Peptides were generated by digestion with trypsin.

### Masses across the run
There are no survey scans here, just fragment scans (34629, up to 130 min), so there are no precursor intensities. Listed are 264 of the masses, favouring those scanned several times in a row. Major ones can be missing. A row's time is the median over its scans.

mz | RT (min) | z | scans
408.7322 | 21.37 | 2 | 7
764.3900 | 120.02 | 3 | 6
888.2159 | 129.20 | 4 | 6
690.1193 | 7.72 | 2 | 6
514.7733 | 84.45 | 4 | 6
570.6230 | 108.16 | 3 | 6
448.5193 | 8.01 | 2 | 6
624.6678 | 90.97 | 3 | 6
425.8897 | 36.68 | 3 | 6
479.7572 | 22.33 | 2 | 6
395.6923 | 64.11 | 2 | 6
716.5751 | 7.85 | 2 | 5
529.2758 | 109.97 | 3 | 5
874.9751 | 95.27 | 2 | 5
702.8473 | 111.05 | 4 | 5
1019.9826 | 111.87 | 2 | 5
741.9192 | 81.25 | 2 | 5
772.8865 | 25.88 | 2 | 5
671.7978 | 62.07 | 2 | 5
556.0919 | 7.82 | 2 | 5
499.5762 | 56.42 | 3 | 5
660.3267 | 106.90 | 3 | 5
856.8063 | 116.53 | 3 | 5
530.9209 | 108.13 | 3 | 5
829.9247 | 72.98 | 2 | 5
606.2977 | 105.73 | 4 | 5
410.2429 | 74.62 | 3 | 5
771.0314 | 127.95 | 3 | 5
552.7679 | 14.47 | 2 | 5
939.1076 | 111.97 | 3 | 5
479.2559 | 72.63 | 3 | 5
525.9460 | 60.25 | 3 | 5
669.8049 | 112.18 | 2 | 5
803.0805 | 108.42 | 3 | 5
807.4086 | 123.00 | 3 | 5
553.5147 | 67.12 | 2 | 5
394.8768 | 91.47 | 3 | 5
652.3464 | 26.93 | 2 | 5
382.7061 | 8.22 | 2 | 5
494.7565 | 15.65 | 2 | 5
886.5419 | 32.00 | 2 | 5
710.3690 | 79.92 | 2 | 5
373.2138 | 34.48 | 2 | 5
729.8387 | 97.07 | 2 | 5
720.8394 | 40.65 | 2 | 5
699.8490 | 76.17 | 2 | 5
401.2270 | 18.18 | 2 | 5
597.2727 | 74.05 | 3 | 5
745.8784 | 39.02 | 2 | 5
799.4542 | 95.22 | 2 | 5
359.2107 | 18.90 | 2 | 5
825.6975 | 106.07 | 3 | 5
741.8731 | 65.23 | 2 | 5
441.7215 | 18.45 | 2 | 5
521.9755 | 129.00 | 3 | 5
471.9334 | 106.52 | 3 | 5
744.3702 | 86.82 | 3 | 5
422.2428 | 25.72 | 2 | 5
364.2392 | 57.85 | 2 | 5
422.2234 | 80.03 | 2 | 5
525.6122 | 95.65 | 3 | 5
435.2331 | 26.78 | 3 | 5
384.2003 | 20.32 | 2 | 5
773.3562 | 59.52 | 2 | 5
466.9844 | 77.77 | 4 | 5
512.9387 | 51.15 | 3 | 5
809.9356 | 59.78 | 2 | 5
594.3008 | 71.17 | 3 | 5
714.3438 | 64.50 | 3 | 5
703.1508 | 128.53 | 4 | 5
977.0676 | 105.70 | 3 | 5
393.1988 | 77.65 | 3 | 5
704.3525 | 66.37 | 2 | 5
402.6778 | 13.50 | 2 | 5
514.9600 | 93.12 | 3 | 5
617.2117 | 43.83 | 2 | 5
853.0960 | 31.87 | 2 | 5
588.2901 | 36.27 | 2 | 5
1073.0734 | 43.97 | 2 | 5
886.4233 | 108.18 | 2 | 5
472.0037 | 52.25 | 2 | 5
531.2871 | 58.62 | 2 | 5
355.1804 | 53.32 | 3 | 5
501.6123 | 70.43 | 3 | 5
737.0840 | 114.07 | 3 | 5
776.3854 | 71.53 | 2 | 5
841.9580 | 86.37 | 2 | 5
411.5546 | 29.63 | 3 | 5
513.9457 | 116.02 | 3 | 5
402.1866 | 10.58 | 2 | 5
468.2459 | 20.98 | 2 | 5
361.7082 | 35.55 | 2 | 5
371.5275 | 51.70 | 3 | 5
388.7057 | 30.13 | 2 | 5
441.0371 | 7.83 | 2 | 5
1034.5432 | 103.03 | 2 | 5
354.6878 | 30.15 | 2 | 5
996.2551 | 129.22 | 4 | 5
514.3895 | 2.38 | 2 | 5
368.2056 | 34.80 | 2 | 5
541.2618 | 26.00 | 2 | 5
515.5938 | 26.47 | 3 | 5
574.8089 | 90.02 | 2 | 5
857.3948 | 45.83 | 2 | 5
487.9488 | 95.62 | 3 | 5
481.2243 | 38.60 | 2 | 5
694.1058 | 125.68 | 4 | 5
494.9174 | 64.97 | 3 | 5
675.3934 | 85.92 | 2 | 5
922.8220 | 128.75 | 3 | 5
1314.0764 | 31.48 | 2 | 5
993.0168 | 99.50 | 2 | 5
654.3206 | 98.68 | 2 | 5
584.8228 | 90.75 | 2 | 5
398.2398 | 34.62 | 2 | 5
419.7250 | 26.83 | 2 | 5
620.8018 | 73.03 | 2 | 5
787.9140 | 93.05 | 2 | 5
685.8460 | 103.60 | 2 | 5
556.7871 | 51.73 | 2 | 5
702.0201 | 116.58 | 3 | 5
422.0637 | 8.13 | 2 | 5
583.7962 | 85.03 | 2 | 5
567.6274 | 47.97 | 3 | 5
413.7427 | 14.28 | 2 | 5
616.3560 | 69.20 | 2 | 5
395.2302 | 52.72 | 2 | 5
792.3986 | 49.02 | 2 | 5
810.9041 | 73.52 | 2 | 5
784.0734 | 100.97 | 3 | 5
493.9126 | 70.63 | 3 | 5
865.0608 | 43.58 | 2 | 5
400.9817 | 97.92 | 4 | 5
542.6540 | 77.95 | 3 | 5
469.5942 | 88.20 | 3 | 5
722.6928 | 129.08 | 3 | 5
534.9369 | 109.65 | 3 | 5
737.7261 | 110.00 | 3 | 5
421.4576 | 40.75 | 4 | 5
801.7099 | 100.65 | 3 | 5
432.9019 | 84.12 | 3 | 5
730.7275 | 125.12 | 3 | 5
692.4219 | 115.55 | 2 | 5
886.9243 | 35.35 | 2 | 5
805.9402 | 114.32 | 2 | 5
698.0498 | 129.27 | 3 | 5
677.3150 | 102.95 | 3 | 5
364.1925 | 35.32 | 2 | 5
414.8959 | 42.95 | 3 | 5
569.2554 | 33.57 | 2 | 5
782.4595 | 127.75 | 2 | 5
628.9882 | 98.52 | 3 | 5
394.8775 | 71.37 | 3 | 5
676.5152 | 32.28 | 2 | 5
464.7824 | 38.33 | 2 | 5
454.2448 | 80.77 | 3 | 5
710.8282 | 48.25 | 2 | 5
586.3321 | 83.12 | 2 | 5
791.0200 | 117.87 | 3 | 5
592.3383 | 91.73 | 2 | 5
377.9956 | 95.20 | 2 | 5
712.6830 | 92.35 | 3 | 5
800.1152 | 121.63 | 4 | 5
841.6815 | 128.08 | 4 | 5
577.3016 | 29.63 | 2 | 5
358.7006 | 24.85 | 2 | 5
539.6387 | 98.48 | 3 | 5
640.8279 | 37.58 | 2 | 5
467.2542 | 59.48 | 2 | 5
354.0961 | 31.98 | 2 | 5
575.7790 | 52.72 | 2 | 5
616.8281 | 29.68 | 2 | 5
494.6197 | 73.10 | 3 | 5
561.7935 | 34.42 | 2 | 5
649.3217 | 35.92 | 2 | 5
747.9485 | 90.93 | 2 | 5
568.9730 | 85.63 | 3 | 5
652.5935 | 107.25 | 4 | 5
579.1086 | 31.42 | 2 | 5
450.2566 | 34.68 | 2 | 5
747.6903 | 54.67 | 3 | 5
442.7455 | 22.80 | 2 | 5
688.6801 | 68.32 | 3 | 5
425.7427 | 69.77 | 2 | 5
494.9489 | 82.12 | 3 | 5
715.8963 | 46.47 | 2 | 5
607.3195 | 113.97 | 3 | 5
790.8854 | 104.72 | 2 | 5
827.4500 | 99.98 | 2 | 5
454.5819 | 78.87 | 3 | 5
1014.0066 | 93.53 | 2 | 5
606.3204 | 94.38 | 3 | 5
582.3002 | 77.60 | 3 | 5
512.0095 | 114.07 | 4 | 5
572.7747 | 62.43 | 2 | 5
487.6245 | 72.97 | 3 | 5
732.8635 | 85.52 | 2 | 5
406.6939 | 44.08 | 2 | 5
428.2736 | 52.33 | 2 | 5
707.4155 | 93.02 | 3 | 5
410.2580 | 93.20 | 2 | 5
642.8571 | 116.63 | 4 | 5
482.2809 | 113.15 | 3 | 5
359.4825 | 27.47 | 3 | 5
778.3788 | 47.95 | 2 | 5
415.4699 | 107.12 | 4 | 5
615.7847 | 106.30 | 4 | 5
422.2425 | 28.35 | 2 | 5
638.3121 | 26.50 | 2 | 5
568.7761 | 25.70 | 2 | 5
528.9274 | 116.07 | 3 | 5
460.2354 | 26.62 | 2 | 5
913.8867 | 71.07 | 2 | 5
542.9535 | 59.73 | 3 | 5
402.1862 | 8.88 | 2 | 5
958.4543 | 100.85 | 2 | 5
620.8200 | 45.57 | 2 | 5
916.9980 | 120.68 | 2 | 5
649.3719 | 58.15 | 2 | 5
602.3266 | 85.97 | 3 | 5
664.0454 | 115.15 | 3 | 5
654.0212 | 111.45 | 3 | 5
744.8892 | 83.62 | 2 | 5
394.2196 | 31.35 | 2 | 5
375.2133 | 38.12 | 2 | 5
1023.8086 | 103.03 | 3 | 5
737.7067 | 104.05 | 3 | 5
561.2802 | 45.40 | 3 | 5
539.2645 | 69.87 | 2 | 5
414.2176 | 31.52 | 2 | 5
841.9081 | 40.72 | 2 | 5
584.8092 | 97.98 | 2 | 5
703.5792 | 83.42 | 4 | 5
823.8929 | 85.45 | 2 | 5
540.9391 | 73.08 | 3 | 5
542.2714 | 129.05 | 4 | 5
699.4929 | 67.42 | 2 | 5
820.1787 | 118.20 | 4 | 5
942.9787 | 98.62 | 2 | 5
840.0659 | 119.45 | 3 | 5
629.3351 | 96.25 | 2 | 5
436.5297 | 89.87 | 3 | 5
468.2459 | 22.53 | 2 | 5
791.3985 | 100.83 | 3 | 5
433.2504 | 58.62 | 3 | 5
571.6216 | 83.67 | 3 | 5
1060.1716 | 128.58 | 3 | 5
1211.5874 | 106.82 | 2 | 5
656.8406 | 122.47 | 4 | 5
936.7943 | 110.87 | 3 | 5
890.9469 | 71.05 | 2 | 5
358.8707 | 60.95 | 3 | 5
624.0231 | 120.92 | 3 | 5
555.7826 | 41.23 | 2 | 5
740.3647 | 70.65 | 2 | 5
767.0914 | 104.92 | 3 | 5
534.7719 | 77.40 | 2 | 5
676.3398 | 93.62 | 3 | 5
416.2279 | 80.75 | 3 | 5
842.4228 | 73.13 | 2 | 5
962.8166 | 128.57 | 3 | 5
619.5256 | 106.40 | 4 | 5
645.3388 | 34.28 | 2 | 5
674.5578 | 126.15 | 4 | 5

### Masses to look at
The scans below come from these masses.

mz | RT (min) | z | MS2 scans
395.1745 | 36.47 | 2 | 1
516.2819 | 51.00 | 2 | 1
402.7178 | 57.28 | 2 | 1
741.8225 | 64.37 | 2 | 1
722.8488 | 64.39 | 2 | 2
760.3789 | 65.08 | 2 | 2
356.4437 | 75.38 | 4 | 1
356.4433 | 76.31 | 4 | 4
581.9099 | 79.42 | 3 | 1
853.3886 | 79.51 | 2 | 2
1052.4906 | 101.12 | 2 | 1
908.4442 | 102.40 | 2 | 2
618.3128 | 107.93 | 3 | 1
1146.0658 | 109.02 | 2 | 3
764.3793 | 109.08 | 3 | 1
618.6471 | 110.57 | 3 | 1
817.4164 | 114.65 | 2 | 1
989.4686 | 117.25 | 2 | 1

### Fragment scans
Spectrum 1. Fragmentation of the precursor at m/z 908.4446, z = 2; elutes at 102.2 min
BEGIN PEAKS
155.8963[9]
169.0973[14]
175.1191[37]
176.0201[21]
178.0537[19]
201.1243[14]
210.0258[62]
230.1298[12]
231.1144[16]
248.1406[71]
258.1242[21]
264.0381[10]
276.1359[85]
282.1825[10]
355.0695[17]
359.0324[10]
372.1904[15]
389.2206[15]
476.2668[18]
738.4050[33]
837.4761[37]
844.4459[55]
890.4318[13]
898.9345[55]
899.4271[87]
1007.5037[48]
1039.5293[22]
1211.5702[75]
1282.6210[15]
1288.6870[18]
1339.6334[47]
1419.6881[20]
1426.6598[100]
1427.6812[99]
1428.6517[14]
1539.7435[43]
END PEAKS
Leading candidate: QFISGAGDSDVYVAMVR as its M+1 isotope (confidence 95%)
Assigned peaks: {"175.1191": "y1", "476.2668": "y4", "738.4050": "y6", "837.4761": "y7", "1039.5293": "y9", "1211.5702": "y11", "1282.6210": "y12", "1426.6598": "y14", "1539.7435": "y15", "276.1359": "b2", "389.2206": "b3", "1339.6334": "b13", "258.1242": "b2-H2O", "372.1904": "b3-NH3", "248.1406": "a2", "898.9345": "parent-H2O(2+)", "899.4271": "parent-NH3(2+)", "201.1243": "int IS"}

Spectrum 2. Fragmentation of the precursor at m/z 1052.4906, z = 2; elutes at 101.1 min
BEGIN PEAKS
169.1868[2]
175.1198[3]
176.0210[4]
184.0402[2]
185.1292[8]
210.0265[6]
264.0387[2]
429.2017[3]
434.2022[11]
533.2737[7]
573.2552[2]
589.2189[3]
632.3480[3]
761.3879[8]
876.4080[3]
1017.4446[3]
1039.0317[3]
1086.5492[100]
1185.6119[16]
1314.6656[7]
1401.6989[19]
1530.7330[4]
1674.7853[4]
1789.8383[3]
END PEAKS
Leading candidate: IAEDGSESEVPLDEVVSGDR as its M+1 isotope (confidence 99%)
Assigned peaks: {"175.1198": "y1", "434.2022": "y4", "533.2737": "y5", "632.3480": "y6", "761.3879": "y7", "876.4080": "y8", "1086.5492": "y10", "1185.6119": "y11", "1314.6656": "y12", "1401.6989": "y13", "1530.7330": "y14", "1674.7853": "y16", "1789.8383": "y17", "185.1292": "b2", "429.2017": "b4", "573.2552": "b6", "1017.4446": "b10"}

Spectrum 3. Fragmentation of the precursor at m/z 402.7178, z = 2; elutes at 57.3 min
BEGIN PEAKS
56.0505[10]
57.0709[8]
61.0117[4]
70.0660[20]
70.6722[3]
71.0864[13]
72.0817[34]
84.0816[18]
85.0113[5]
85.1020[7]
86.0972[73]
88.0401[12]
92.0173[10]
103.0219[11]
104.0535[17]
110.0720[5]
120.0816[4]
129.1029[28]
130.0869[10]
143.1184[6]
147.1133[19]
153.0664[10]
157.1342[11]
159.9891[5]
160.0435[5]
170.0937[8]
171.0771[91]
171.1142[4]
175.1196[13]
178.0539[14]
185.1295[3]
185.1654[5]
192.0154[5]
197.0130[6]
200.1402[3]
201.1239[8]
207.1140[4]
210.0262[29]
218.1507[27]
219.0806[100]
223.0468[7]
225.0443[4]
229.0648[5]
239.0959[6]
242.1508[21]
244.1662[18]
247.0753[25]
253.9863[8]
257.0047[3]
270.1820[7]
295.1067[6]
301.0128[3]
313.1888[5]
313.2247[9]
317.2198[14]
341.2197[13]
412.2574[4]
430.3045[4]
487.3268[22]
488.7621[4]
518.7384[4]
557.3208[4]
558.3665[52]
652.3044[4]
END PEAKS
Leading candidate: DMAGLVAK (confidence 99%)
Assigned peaks: {"147.1133": "y1", "218.1507": "y2", "317.2198": "y3", "430.3045": "y4", "487.3268": "y5", "244.1662": "y5(2+)", "558.3665": "y6", "247.0753": "b2", "129.1029": "y1-H2O", "130.0869": "y1-NH3", "200.1402": "y2-H2O", "201.1239": "y2-NH3", "229.0648": "b2-H2O", "88.0401": "a1", "219.0806": "a2", "143.1184": "int GL-CO", "171.1142": "int GL", "242.1508": "int AGL", "270.1820": "int GLV", "341.2197": "int AGLV", "72.0817": "immonium V", "84.0816": "immonium K-NH3", "86.0972": "immonium L/I", "104.0535": "immonium M"}

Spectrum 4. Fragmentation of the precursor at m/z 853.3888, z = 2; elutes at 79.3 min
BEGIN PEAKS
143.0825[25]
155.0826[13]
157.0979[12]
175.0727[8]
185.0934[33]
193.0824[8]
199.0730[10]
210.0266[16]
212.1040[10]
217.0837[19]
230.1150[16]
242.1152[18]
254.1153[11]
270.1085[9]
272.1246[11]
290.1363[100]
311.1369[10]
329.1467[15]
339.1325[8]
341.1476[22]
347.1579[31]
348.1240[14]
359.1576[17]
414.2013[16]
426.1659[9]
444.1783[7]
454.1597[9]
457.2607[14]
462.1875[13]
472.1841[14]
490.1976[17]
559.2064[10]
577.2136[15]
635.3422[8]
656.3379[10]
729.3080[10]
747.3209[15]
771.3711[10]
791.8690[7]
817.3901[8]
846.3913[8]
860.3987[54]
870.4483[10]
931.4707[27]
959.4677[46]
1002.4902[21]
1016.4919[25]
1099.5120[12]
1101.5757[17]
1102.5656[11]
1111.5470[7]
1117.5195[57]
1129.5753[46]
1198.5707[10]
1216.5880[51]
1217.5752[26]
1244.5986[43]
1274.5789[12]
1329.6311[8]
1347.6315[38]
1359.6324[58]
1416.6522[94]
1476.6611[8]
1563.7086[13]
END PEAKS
Leading candidate: AASEMVDRVGLDDGPSS (confidence 99%)
Assigned peaks: {"193.0824": "y2", "290.1363": "y3", "347.1579": "y4", "462.1875": "y5", "577.2136": "y6", "747.3209": "y8", "846.3913": "y9", "1002.4902": "y10", "1117.5195": "y11", "1216.5880": "y12", "1347.6315": "y13", "1476.6611": "y14", "1563.7086": "y15", "143.0825": "b2", "230.1150": "b3", "359.1576": "b4", "490.1976": "b5", "860.3987": "b8", "959.4677": "b9", "1016.4919": "b10", "1129.5753": "b11", "1244.5986": "b12", "1359.6324": "b13", "1416.6522": "b14", "175.0727": "y2-H2O", "272.1246": "y3-H2O", "329.1467": "y4-H2O", "444.1783": "y5-H2O", "559.2064": "y6-H2O", "729.3080": "y8-H2O", "1099.5120": "y11-H2O", "1198.5707": "y12-H2O", "1329.6311": "y13-H2O", "212.1040": "b3-H2O", "341.1476": "b4-H2O", "472.1841": "b5-H2O", "791.8690": "b16-H2O(2+)", "931.4707": "a9", "1101.5757": "a11", "155.0826": "int GP", "157.0979": "int VG", "185.0934": "int PS", "199.0730": "int SE-H2O", "217.0837": "int SE", "242.1152": "int GPS", "270.1085": "int DGP", "348.1240": "int SEM"}

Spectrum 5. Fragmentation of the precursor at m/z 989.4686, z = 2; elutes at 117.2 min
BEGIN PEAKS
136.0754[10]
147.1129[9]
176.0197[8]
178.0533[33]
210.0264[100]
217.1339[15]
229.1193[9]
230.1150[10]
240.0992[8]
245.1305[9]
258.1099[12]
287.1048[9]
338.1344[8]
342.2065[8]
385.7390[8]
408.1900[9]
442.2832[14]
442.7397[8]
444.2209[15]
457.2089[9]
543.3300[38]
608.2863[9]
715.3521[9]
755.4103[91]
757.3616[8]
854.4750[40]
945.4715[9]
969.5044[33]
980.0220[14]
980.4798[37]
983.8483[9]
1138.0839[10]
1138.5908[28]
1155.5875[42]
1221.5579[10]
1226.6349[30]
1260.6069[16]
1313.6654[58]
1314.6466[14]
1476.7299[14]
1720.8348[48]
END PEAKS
Leading candidate: QEPFYSAWDVPDTPLGR (confidence 99%)
Assigned peaks: {"442.2832": "y4", "543.3300": "y5", "755.4103": "y7", "854.4750": "y8", "969.5044": "y9", "1155.5875": "y10", "1226.6349": "y11", "1313.6654": "y12", "1476.7299": "y13", "1720.8348": "y15", "258.1099": "b2", "240.0992": "b2-H2O", "338.1344": "b3-NH3", "230.1150": "a2", "980.4798": "parent-H2O(2+)", "217.1339": "int PF-CO", "245.1305": "int PF", "136.0754": "immonium Y"}

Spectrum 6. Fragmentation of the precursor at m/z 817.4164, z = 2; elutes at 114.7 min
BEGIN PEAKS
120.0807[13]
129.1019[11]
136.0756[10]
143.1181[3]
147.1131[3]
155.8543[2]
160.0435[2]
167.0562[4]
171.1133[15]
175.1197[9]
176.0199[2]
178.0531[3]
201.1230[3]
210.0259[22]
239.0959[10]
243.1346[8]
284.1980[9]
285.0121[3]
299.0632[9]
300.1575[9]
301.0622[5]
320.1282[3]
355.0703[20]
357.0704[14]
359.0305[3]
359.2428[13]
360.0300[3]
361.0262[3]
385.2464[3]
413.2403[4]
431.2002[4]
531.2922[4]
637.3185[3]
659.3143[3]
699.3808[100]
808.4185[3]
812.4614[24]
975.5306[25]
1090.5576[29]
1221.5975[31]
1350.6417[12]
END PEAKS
Leading candidate: IGLEMDYLPAGDLAR (confidence 99%)
Assigned peaks: {"175.1197": "y1", "359.2428": "y3", "531.2922": "y5", "699.3808": "y7", "812.4614": "y8", "975.5306": "y9", "1090.5576": "y10", "1221.5975": "y11", "1350.6417": "y12", "171.1133": "b2", "284.1980": "b3", "413.2403": "b4", "659.3143": "b6", "143.1181": "a2", "385.2464": "a4", "808.4185": "parent-H2O(2+)", "243.1346": "int LE", "300.1575": "int GLE", "431.2002": "int GLEM", "136.0756": "immonium Y"}

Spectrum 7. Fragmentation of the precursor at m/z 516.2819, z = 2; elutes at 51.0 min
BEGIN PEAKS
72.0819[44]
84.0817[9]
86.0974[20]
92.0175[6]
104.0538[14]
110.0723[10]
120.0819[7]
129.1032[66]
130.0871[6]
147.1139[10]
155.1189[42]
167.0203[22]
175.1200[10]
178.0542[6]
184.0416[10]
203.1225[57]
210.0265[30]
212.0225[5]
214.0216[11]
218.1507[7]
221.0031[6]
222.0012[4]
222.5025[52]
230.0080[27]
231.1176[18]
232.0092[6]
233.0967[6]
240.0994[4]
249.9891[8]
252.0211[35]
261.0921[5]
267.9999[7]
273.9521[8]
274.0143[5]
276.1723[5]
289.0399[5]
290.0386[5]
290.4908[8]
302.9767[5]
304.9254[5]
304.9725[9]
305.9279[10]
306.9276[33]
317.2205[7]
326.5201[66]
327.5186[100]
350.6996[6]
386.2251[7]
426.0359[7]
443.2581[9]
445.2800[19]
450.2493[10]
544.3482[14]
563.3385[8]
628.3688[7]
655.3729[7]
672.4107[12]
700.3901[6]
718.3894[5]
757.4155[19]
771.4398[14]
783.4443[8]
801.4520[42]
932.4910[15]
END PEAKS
Leading candidate: VMEQVGAGIK (confidence 90%) / VMEQVGAGLK (confidence 10%)
These differ only by I and L, which have the same mass.
Assigned peaks, taking the likeliest candidate: {"147.1139": "y1", "317.2205": "y3", "445.2800": "y5", "544.3482": "y6", "672.4107": "y7", "801.4520": "y8", "932.4910": "y9", "231.1176": "b2", "129.1032": "y1-H2O", "130.0871": "y1-NH3", "783.4443": "y8-H2O", "203.1225": "a2", "72.0819": "immonium V", "84.0817": "immonium K-NH3", "86.0974": "immonium L/I", "104.0538": "immonium M"}

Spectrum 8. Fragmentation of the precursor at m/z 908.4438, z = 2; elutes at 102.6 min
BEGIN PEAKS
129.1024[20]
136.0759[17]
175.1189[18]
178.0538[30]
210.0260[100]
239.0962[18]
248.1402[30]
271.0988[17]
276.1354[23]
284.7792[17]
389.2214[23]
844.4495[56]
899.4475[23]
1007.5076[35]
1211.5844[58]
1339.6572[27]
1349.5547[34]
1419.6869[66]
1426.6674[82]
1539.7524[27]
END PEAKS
Leading candidate: QFISGAGDSDVYAVMVR as its M+1 isotope (confidence 45%) / QFISGAGDSDVYVAMVR as its M+1 isotope (confidence 45%)
Different peptides fit this precursor.
Assigned peaks, taking the likeliest candidate: {"175.1189": "y1", "1211.5844": "y11", "1339.6572": "y13", "1426.6674": "y14", "1539.7524": "y15", "276.1354": "b2", "389.2214": "b3", "248.1402": "a2", "136.0759": "immonium Y"}

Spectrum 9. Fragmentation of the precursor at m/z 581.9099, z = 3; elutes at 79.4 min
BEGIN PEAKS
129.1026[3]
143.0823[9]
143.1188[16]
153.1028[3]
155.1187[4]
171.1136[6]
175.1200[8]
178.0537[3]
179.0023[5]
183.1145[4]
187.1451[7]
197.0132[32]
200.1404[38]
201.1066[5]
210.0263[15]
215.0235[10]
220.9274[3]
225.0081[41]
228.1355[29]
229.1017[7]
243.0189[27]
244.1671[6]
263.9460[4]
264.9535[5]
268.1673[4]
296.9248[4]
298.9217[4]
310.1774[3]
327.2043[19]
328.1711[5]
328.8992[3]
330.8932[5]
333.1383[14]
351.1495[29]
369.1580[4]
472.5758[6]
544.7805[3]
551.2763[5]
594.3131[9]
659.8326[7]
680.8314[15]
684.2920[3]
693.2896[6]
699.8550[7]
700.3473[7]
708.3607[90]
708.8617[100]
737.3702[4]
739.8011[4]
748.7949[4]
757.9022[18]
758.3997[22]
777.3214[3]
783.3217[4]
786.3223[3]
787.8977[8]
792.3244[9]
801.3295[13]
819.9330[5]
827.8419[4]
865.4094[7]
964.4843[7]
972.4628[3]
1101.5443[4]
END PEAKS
Leading candidate: no confident match

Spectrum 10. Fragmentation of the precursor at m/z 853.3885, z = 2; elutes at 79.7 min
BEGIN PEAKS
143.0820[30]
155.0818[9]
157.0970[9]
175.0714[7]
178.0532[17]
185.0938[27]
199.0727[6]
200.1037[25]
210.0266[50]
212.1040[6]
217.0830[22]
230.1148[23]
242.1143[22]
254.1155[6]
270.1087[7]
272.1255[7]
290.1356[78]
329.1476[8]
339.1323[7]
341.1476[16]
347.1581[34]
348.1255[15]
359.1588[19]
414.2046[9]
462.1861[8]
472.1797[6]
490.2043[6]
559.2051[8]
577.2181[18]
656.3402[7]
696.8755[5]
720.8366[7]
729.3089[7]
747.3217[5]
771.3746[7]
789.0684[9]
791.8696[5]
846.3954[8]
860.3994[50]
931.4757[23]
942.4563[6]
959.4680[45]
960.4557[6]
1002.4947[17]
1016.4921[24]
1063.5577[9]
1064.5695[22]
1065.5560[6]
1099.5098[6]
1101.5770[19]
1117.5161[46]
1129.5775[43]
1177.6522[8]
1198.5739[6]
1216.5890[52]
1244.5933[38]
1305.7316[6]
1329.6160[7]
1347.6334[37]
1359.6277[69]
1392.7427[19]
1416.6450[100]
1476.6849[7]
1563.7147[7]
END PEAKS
The same precursor as scan 4 and at about the same time. Recurring here: scan 4's y8, y9, y10, y11, y12, y13, y14 and y15.
Leading candidate: AASEMVDRVGLDDGPSS (confidence 99%)
Assigned peaks: {"290.1356": "y3", "347.1581": "y4", "462.1861": "y5", "577.2181": "y6", "747.3217": "y8", "846.3954": "y9", "1002.4947": "y10", "1117.5161": "y11", "1216.5890": "y12", "1347.6334": "y13", "1476.6849": "y14", "1563.7147": "y15", "143.0820": "b2", "230.1148": "b3", "359.1588": "b4", "490.2043": "b5", "860.3994": "b8", "959.4680": "b9", "1016.4921": "b10", "1129.5775": "b11", "1244.5933": "b12", "1359.6277": "b13", "1416.6450": "b14", "175.0714": "y2-H2O", "272.1255": "y3-H2O", "329.1476": "y4-H2O", "559.2051": "y6-H2O", "729.3089": "y8-H2O", "1099.5098": "y11-H2O", "1198.5739": "y12-H2O", "1329.6160": "y13-H2O", "212.1040": "b3-H2O", "341.1476": "b4-H2O", "791.8696": "b16-H2O(2+)", "931.4757": "a9", "1101.5770": "a11", "155.0818": "int GP", "157.0970": "int VG", "185.0938": "int PS", "199.0727": "int SE-H2O", "217.0830": "int SE", "242.1143": "int GPS", "270.1087": "int DGP", "348.1255": "int SEM"}

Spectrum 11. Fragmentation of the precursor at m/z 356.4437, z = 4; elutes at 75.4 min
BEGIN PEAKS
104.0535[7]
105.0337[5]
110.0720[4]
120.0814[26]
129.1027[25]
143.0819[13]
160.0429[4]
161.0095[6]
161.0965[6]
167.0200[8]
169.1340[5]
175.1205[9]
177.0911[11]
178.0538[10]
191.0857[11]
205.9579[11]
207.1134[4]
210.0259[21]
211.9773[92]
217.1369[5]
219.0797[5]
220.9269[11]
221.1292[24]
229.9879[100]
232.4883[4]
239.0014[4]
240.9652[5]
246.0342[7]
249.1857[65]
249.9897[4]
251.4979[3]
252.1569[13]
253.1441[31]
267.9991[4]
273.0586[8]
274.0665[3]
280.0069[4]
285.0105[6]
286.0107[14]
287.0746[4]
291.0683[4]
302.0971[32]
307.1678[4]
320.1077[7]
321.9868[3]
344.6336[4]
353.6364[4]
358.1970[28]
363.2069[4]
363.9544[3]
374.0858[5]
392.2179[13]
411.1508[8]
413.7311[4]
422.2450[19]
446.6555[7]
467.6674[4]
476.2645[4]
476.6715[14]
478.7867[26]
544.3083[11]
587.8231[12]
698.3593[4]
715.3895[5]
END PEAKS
Leading candidate: TFSMIKPDATRR (confidence 99%)
Assigned peaks: {"175.1205": "y1", "252.1569": "y4(2+)", "715.3895": "y6", "358.1970": "y6(2+)", "422.2450": "y7(2+)", "478.7867": "y8(2+)", "544.3083": "y9(2+)", "363.2069": "y9(3+)", "587.8231": "y10(2+)", "392.2179": "y10(3+)", "698.3593": "y6-NH3", "413.7311": "y7-NH3(2+)", "221.1292": "a2", "104.0535": "immonium M", "120.0814": "immonium F"}

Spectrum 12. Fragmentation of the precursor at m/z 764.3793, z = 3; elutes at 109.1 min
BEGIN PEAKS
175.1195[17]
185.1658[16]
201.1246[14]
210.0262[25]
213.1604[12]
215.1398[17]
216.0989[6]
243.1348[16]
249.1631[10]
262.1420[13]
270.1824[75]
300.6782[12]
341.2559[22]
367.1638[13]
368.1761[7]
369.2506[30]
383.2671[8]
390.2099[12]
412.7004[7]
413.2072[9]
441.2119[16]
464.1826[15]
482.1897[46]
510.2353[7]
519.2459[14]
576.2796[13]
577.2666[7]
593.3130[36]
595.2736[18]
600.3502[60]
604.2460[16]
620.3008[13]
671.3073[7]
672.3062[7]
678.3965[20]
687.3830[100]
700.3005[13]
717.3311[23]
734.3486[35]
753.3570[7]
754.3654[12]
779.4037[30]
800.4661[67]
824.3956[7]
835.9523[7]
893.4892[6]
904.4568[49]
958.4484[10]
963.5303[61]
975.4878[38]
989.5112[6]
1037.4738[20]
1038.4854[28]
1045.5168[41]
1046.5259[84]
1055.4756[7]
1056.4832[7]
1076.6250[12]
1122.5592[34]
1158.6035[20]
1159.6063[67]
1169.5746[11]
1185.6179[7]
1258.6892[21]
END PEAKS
Leading candidate: SANANYLPGPDDIYISPSQIR (confidence 90%)
Assigned peaks: {"175.1195": "y1", "600.3502": "y5", "300.6782": "y5(2+)", "687.3830": "y6", "800.4661": "y7", "963.5303": "y8", "1076.6250": "y9", "779.4037": "y14(2+)", "835.9523": "y15(2+)", "734.3486": "b7", "717.3311": "b7-NH3", "367.1638": "int PGPD", "482.1897": "int PGPDD", "595.2736": "int PGPDDI"}
Apparently also in the isolation window: HTDNLTAAGSSIFAGLNTEGASR (3+, m/z 764.04): y4 390.2099, y6 620.3008, b7 753.3570, b8 824.3956, y9 904.4568, y10 975.4878, b11 1055.4756, y11 1122.5592

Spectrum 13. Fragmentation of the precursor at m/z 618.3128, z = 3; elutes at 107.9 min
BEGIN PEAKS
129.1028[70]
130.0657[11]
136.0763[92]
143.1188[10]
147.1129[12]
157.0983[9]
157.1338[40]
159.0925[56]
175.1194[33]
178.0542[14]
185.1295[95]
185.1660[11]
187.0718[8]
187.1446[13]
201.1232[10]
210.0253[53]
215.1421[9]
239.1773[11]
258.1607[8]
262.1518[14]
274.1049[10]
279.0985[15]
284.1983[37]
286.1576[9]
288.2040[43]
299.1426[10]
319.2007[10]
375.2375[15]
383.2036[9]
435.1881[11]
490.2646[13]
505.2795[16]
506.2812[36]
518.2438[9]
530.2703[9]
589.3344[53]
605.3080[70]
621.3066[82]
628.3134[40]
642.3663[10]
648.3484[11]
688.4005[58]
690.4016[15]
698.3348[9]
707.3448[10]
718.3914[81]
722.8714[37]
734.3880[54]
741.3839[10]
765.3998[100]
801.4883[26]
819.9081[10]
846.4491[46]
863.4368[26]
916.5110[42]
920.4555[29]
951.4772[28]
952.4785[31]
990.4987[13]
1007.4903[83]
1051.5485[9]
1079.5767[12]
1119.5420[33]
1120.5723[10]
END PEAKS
Leading candidate: ERFTALQSGEIDMLSR (confidence 99%)
Assigned peaks: {"175.1194": "y1", "262.1518": "y2", "375.2375": "y3", "506.2812": "y4", "621.3066": "y5", "734.3880": "y6", "863.4368": "y7", "920.4555": "y8", "1007.4903": "y9", "605.3080": "b5", "718.3914": "b6", "846.4491": "b7", "990.4987": "b9", "1119.5420": "b10", "258.1607": "a2", "690.4016": "a6", "274.1049": "int SGE"}
Apparently also in the isolation window: LAVWPYWATK (2+, m/z 617.83): y1 147.1129, b2 185.1295, b3 284.1983, y3 319.2007, y4 505.2795, y6 765.3998, y7 951.4772

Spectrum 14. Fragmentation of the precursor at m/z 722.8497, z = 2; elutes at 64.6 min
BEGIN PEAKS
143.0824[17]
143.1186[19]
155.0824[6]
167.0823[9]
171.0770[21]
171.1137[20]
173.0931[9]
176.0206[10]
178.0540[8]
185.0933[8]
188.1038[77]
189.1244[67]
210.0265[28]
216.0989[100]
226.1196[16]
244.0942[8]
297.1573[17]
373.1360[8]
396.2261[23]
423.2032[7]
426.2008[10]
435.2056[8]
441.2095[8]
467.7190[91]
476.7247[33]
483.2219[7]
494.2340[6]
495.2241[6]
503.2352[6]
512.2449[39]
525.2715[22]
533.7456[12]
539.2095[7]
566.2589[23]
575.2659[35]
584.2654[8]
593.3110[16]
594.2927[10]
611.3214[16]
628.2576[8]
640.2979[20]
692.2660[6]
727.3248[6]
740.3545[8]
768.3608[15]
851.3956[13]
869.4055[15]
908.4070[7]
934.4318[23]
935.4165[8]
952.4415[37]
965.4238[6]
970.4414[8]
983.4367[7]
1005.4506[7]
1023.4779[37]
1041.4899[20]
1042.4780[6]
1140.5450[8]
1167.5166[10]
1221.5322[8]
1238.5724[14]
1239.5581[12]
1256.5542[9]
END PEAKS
Leading candidate: NTPGAAVEDQTTAVA (confidence 99%)
Assigned peaks: {"189.1244": "y2", "216.0989": "b2", "441.2095": "b5", "512.2449": "b6", "611.3214": "b7", "740.3545": "b8", "983.4367": "b10", "1256.5542": "b13", "171.1137": "y2-H2O", "423.2032": "b5-H2O", "494.2340": "b6-H2O", "495.2241": "b6-NH3", "593.3110": "b7-H2O", "594.2927": "b7-NH3", "965.4238": "b10-H2O", "1167.5166": "b12-H2O", "1238.5724": "b13-H2O", "1239.5581": "b13-NH3", "188.1038": "a2", "226.1196": "int PGA", "297.1573": "int PGAA", "373.1360": "int EDQ", "396.2261": "int PGAAV"}

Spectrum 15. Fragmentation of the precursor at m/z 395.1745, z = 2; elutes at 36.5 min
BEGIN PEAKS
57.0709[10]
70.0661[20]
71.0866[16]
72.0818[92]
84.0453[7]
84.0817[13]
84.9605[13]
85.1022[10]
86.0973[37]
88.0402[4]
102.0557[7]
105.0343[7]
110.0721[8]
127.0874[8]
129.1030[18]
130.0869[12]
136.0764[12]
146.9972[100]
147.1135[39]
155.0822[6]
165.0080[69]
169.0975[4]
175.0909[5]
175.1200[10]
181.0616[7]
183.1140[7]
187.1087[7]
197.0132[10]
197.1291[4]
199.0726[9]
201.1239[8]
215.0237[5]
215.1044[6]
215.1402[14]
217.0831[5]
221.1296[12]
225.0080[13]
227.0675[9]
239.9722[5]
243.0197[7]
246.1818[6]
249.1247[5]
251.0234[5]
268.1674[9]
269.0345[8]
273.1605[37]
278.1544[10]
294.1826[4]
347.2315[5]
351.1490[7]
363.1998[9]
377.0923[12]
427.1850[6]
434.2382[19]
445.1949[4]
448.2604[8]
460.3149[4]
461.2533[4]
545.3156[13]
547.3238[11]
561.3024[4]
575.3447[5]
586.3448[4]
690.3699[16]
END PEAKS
Leading candidate: unidentified

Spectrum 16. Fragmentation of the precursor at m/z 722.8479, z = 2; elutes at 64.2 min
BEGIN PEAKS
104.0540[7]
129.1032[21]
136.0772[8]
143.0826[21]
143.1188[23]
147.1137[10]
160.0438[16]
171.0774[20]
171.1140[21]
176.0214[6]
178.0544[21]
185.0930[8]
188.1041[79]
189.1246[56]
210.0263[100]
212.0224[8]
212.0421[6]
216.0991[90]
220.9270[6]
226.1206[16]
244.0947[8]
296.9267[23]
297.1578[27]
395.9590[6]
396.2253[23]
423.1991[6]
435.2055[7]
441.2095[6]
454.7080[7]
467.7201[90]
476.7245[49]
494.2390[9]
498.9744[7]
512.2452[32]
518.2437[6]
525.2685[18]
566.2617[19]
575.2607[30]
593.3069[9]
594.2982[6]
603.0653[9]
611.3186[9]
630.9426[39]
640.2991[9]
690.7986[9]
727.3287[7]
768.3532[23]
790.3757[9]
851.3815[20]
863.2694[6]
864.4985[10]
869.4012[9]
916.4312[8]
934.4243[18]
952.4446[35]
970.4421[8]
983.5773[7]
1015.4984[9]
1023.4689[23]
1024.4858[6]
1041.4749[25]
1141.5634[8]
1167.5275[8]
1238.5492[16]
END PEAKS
Same precursor as scan 14 and at about the same time. The peaks in common include scan 14's b2, b5, b6, b7 and y2.
Leading candidate: NTPGAAVEDQTTAVA (confidence 90%)
Assigned peaks: {"189.1246": "y2", "216.0991": "b2", "441.2095": "b5", "512.2452": "b6", "611.3186": "b7", "171.1140": "y2-H2O", "916.4312": "y9-NH3", "423.1991": "b5-H2O", "494.2390": "b6-H2O", "593.3069": "b7-H2O", "1167.5275": "b12-H2O", "188.1041": "a2", "226.1206": "int PGA", "297.1578": "int PGAA", "396.2253": "int PGAAV", "525.2685": "int PGAAVE"}

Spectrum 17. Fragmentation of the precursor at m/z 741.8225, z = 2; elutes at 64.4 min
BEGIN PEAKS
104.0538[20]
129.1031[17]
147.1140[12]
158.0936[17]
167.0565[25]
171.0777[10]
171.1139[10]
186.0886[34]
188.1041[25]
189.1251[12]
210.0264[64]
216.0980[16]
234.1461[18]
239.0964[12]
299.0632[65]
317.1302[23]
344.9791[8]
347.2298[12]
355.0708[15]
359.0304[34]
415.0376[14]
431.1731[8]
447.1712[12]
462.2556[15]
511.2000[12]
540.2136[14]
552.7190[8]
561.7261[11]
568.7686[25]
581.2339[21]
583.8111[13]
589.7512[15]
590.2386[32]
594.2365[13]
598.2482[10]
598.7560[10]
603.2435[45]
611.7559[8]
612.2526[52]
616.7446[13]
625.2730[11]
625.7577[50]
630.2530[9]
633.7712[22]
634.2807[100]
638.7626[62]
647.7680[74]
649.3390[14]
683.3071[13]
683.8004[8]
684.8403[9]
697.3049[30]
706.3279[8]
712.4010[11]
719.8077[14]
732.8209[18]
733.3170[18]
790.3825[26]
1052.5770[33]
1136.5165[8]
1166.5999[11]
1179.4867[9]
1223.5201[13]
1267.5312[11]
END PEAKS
Leading candidate: NTPGAAVEDQTTAVA and a calcium ion in place of two protons (+37.947 Da), position not fixed by the fragments (confidence 40%)
Assigned peaks: {"189.1251": "y2", "462.2556": "y5", "1267.5312": "y13", "216.0980": "b2", "171.1139": "y2-H2O", "188.1041": "a2", "732.8209": "parent-H2O(2+)", "733.3170": "parent-NH3(2+)"}

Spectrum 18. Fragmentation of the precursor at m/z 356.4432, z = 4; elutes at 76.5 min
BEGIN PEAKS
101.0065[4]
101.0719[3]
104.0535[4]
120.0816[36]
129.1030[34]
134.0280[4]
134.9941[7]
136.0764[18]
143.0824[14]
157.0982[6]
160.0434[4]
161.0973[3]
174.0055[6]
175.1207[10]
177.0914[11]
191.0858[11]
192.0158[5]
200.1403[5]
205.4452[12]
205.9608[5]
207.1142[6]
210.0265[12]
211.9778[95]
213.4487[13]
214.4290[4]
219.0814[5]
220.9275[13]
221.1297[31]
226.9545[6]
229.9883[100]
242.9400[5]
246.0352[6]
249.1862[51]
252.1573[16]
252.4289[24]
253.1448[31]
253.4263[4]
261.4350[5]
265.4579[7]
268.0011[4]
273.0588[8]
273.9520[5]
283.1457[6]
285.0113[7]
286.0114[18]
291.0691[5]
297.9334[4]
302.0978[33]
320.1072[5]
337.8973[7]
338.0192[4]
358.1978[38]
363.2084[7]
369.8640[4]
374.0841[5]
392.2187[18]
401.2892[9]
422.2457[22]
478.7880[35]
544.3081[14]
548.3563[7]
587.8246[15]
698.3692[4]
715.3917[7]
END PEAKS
Same precursor as scan 11. Recurring here: scan 11's y6, y6(2+), y7(2+), y8(2+), y9(2+), y9(3+), y10(2+) and y10(3+).
Leading candidate: TFSMIKPDATRR (confidence 99%)
Assigned peaks: {"175.1207": "y1", "252.1573": "y4(2+)", "715.3917": "y6", "358.1978": "y6(2+)", "422.2457": "y7(2+)", "478.7880": "y8(2+)", "544.3081": "y9(2+)", "363.2084": "y9(3+)", "587.8246": "y10(2+)", "392.2187": "y10(3+)", "221.1297": "a2", "104.0535": "immonium M", "120.0816": "immonium F"}

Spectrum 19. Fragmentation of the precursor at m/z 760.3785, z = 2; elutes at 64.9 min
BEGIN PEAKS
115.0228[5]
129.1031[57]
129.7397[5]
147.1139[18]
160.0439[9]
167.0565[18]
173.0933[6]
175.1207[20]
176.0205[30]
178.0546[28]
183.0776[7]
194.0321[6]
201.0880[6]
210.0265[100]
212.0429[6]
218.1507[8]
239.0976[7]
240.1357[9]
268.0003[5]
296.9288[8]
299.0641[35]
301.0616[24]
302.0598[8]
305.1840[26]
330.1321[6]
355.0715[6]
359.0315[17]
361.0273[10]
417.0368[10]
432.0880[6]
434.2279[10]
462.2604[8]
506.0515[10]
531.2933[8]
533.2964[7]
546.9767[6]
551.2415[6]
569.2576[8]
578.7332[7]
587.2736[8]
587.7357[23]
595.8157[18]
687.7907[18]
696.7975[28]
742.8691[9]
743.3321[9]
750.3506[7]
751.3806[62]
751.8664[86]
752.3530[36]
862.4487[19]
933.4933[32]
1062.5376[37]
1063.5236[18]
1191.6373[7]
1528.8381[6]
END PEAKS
Leading candidate: EAEKEASEIVESAK (confidence 99%)
Assigned peaks: {"147.1139": "y1", "218.1507": "y2", "305.1840": "y3", "434.2279": "y4", "533.2964": "y5", "862.4487": "y8", "933.4933": "y9", "1062.5376": "y10", "595.8157": "y11(2+)", "201.0880": "b2", "330.1321": "b3", "587.2736": "b5", "129.1031": "y1-H2O", "183.0776": "b2-H2O", "569.2576": "b5-H2O", "173.0933": "a2", "751.3806": "parent-H2O(2+)", "751.8664": "parent-NH3(2+)"}

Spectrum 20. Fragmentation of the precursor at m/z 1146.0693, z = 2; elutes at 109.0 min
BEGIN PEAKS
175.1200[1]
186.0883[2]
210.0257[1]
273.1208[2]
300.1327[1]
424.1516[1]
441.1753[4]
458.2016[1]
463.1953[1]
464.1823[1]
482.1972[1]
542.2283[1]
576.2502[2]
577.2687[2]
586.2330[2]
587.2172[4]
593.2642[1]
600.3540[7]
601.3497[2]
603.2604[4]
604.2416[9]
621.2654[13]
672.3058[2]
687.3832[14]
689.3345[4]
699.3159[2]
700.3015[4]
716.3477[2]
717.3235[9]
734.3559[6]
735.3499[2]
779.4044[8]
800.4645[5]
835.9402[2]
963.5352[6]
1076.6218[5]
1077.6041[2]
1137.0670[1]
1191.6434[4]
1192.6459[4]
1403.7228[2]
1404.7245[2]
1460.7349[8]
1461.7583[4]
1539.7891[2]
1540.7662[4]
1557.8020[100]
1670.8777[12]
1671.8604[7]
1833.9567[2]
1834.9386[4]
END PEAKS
Same neutral mass as scan 12, at another charge and at about the same time. The peaks in common include that scan's y1, y5, y6, y7, y8, y9, y14(2+) and y15(2+).
Leading candidate: SANANYLPGPDDIYISPSQIR (confidence 99%)
Assigned peaks: {"175.1200": "y1", "600.3540": "y5", "687.3832": "y6", "800.4645": "y7", "963.5352": "y8", "1076.6218": "y9", "1191.6434": "y10", "1403.7228": "y12", "1460.7349": "y13", "1557.8020": "y14", "779.4044": "y14(2+)", "1670.8777": "y15", "835.9402": "y15(2+)", "1833.9567": "y16", "273.1208": "b3", "458.2016": "b5", "621.2654": "b6", "734.3559": "b7", "1539.7891": "y14-H2O", "1540.7662": "y14-NH3", "441.1753": "b5-NH3", "603.2604": "b6-H2O", "604.2416": "b6-NH3", "716.3477": "b7-H2O", "717.3235": "b7-NH3", "1137.0670": "parent-H2O(2+)", "186.0883": "int AN", "300.1327": "int NAN", "463.1953": "int NANY", "1192.6459": "y10 M+1", "1404.7245": "y12 M+1"}

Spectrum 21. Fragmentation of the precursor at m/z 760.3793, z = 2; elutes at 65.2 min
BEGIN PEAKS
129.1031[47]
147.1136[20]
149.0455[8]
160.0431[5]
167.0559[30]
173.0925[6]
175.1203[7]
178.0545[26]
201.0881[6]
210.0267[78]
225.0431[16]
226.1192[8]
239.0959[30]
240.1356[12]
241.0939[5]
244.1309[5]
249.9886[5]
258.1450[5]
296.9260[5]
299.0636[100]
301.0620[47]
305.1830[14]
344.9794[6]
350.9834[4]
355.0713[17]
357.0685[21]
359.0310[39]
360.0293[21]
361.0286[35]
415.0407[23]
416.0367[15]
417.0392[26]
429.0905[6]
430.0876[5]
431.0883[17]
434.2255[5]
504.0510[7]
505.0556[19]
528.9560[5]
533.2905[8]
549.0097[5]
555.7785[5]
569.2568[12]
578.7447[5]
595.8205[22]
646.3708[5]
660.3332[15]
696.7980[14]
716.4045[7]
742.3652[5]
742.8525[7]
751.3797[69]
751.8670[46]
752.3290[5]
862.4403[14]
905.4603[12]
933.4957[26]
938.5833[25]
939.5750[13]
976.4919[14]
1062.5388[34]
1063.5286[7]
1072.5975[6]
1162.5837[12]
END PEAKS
The same precursor as scan 19 and at about the same time. Shared peaks include scan 19's y1, y3, y4, y5, y8, y9, y10 and y11(2+).
Leading candidate: EAEKEASEIVESAK (confidence 99%)
Assigned peaks: {"147.1136": "y1", "305.1830": "y3", "434.2255": "y4", "533.2905": "y5", "646.3708": "y6", "862.4403": "y8", "933.4957": "y9", "1062.5388": "y10", "595.8205": "y11(2+)", "660.3332": "y12(2+)", "201.0881": "b2", "129.1031": "y1-H2O", "569.2568": "b5-H2O", "173.0925": "a2", "751.3797": "parent-H2O(2+)", "751.8670": "parent-NH3(2+)"}

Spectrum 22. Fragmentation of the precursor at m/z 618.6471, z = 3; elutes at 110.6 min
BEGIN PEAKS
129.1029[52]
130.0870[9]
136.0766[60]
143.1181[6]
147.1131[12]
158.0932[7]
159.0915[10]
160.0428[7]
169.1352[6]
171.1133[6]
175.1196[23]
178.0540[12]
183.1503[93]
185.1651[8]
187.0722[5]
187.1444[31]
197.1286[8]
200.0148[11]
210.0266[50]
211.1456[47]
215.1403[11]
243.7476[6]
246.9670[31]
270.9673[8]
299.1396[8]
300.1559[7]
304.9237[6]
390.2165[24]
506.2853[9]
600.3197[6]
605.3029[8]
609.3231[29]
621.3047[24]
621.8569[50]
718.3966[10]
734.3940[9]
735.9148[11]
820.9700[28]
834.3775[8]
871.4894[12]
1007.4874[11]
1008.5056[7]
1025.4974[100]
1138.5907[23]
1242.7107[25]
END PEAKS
Leading candidate: ERFTALQSGEIDMLSR as its M+1 isotope (confidence 90%)
Assigned peaks: {"175.1196": "y1", "506.2853": "y4", "621.3047": "y5", "734.3940": "y6", "1007.4874": "y9", "605.3029": "b5", "718.3966": "b6", "158.0932": "y1-NH3"}

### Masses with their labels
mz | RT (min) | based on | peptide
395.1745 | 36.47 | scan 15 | unlabelled
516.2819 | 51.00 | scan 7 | VMEQVGAGIK
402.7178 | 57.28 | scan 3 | DMAGLVAK
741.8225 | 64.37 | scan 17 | NTPGAAVEDQTTAVA, carrying a calcium ion in place of two protons (+37.947 Da) at an undetermined site (only a guess)
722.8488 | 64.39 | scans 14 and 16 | NTPGAAVEDQTTAVA
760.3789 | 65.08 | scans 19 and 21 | EAEKEASEIVESAK
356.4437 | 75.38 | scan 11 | TFSMIKPDATRR
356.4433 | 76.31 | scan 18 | TFSMIKPDATRR
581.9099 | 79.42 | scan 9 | unlabelled
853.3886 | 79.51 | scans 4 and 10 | AASEMVDRVGLDDGPSS
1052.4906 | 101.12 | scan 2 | IAEDGSESEVPLDEVVSGDR as its M+1 isotope
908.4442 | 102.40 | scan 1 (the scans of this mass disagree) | QFISGAGDSDVYVAMVR as its M+1 isotope
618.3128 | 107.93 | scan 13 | ERFTALQSGEIDMLSR
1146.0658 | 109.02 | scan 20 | SANANYLPGPDDIYISPSQIR
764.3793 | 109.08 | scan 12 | SANANYLPGPDDIYISPSQIR
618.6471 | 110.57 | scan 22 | ERFTALQSGEIDMLSR as its M+1 isotope
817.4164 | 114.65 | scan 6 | IGLEMDYLPAGDLAR
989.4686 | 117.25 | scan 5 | QEPFYSAWDVPDTPLGR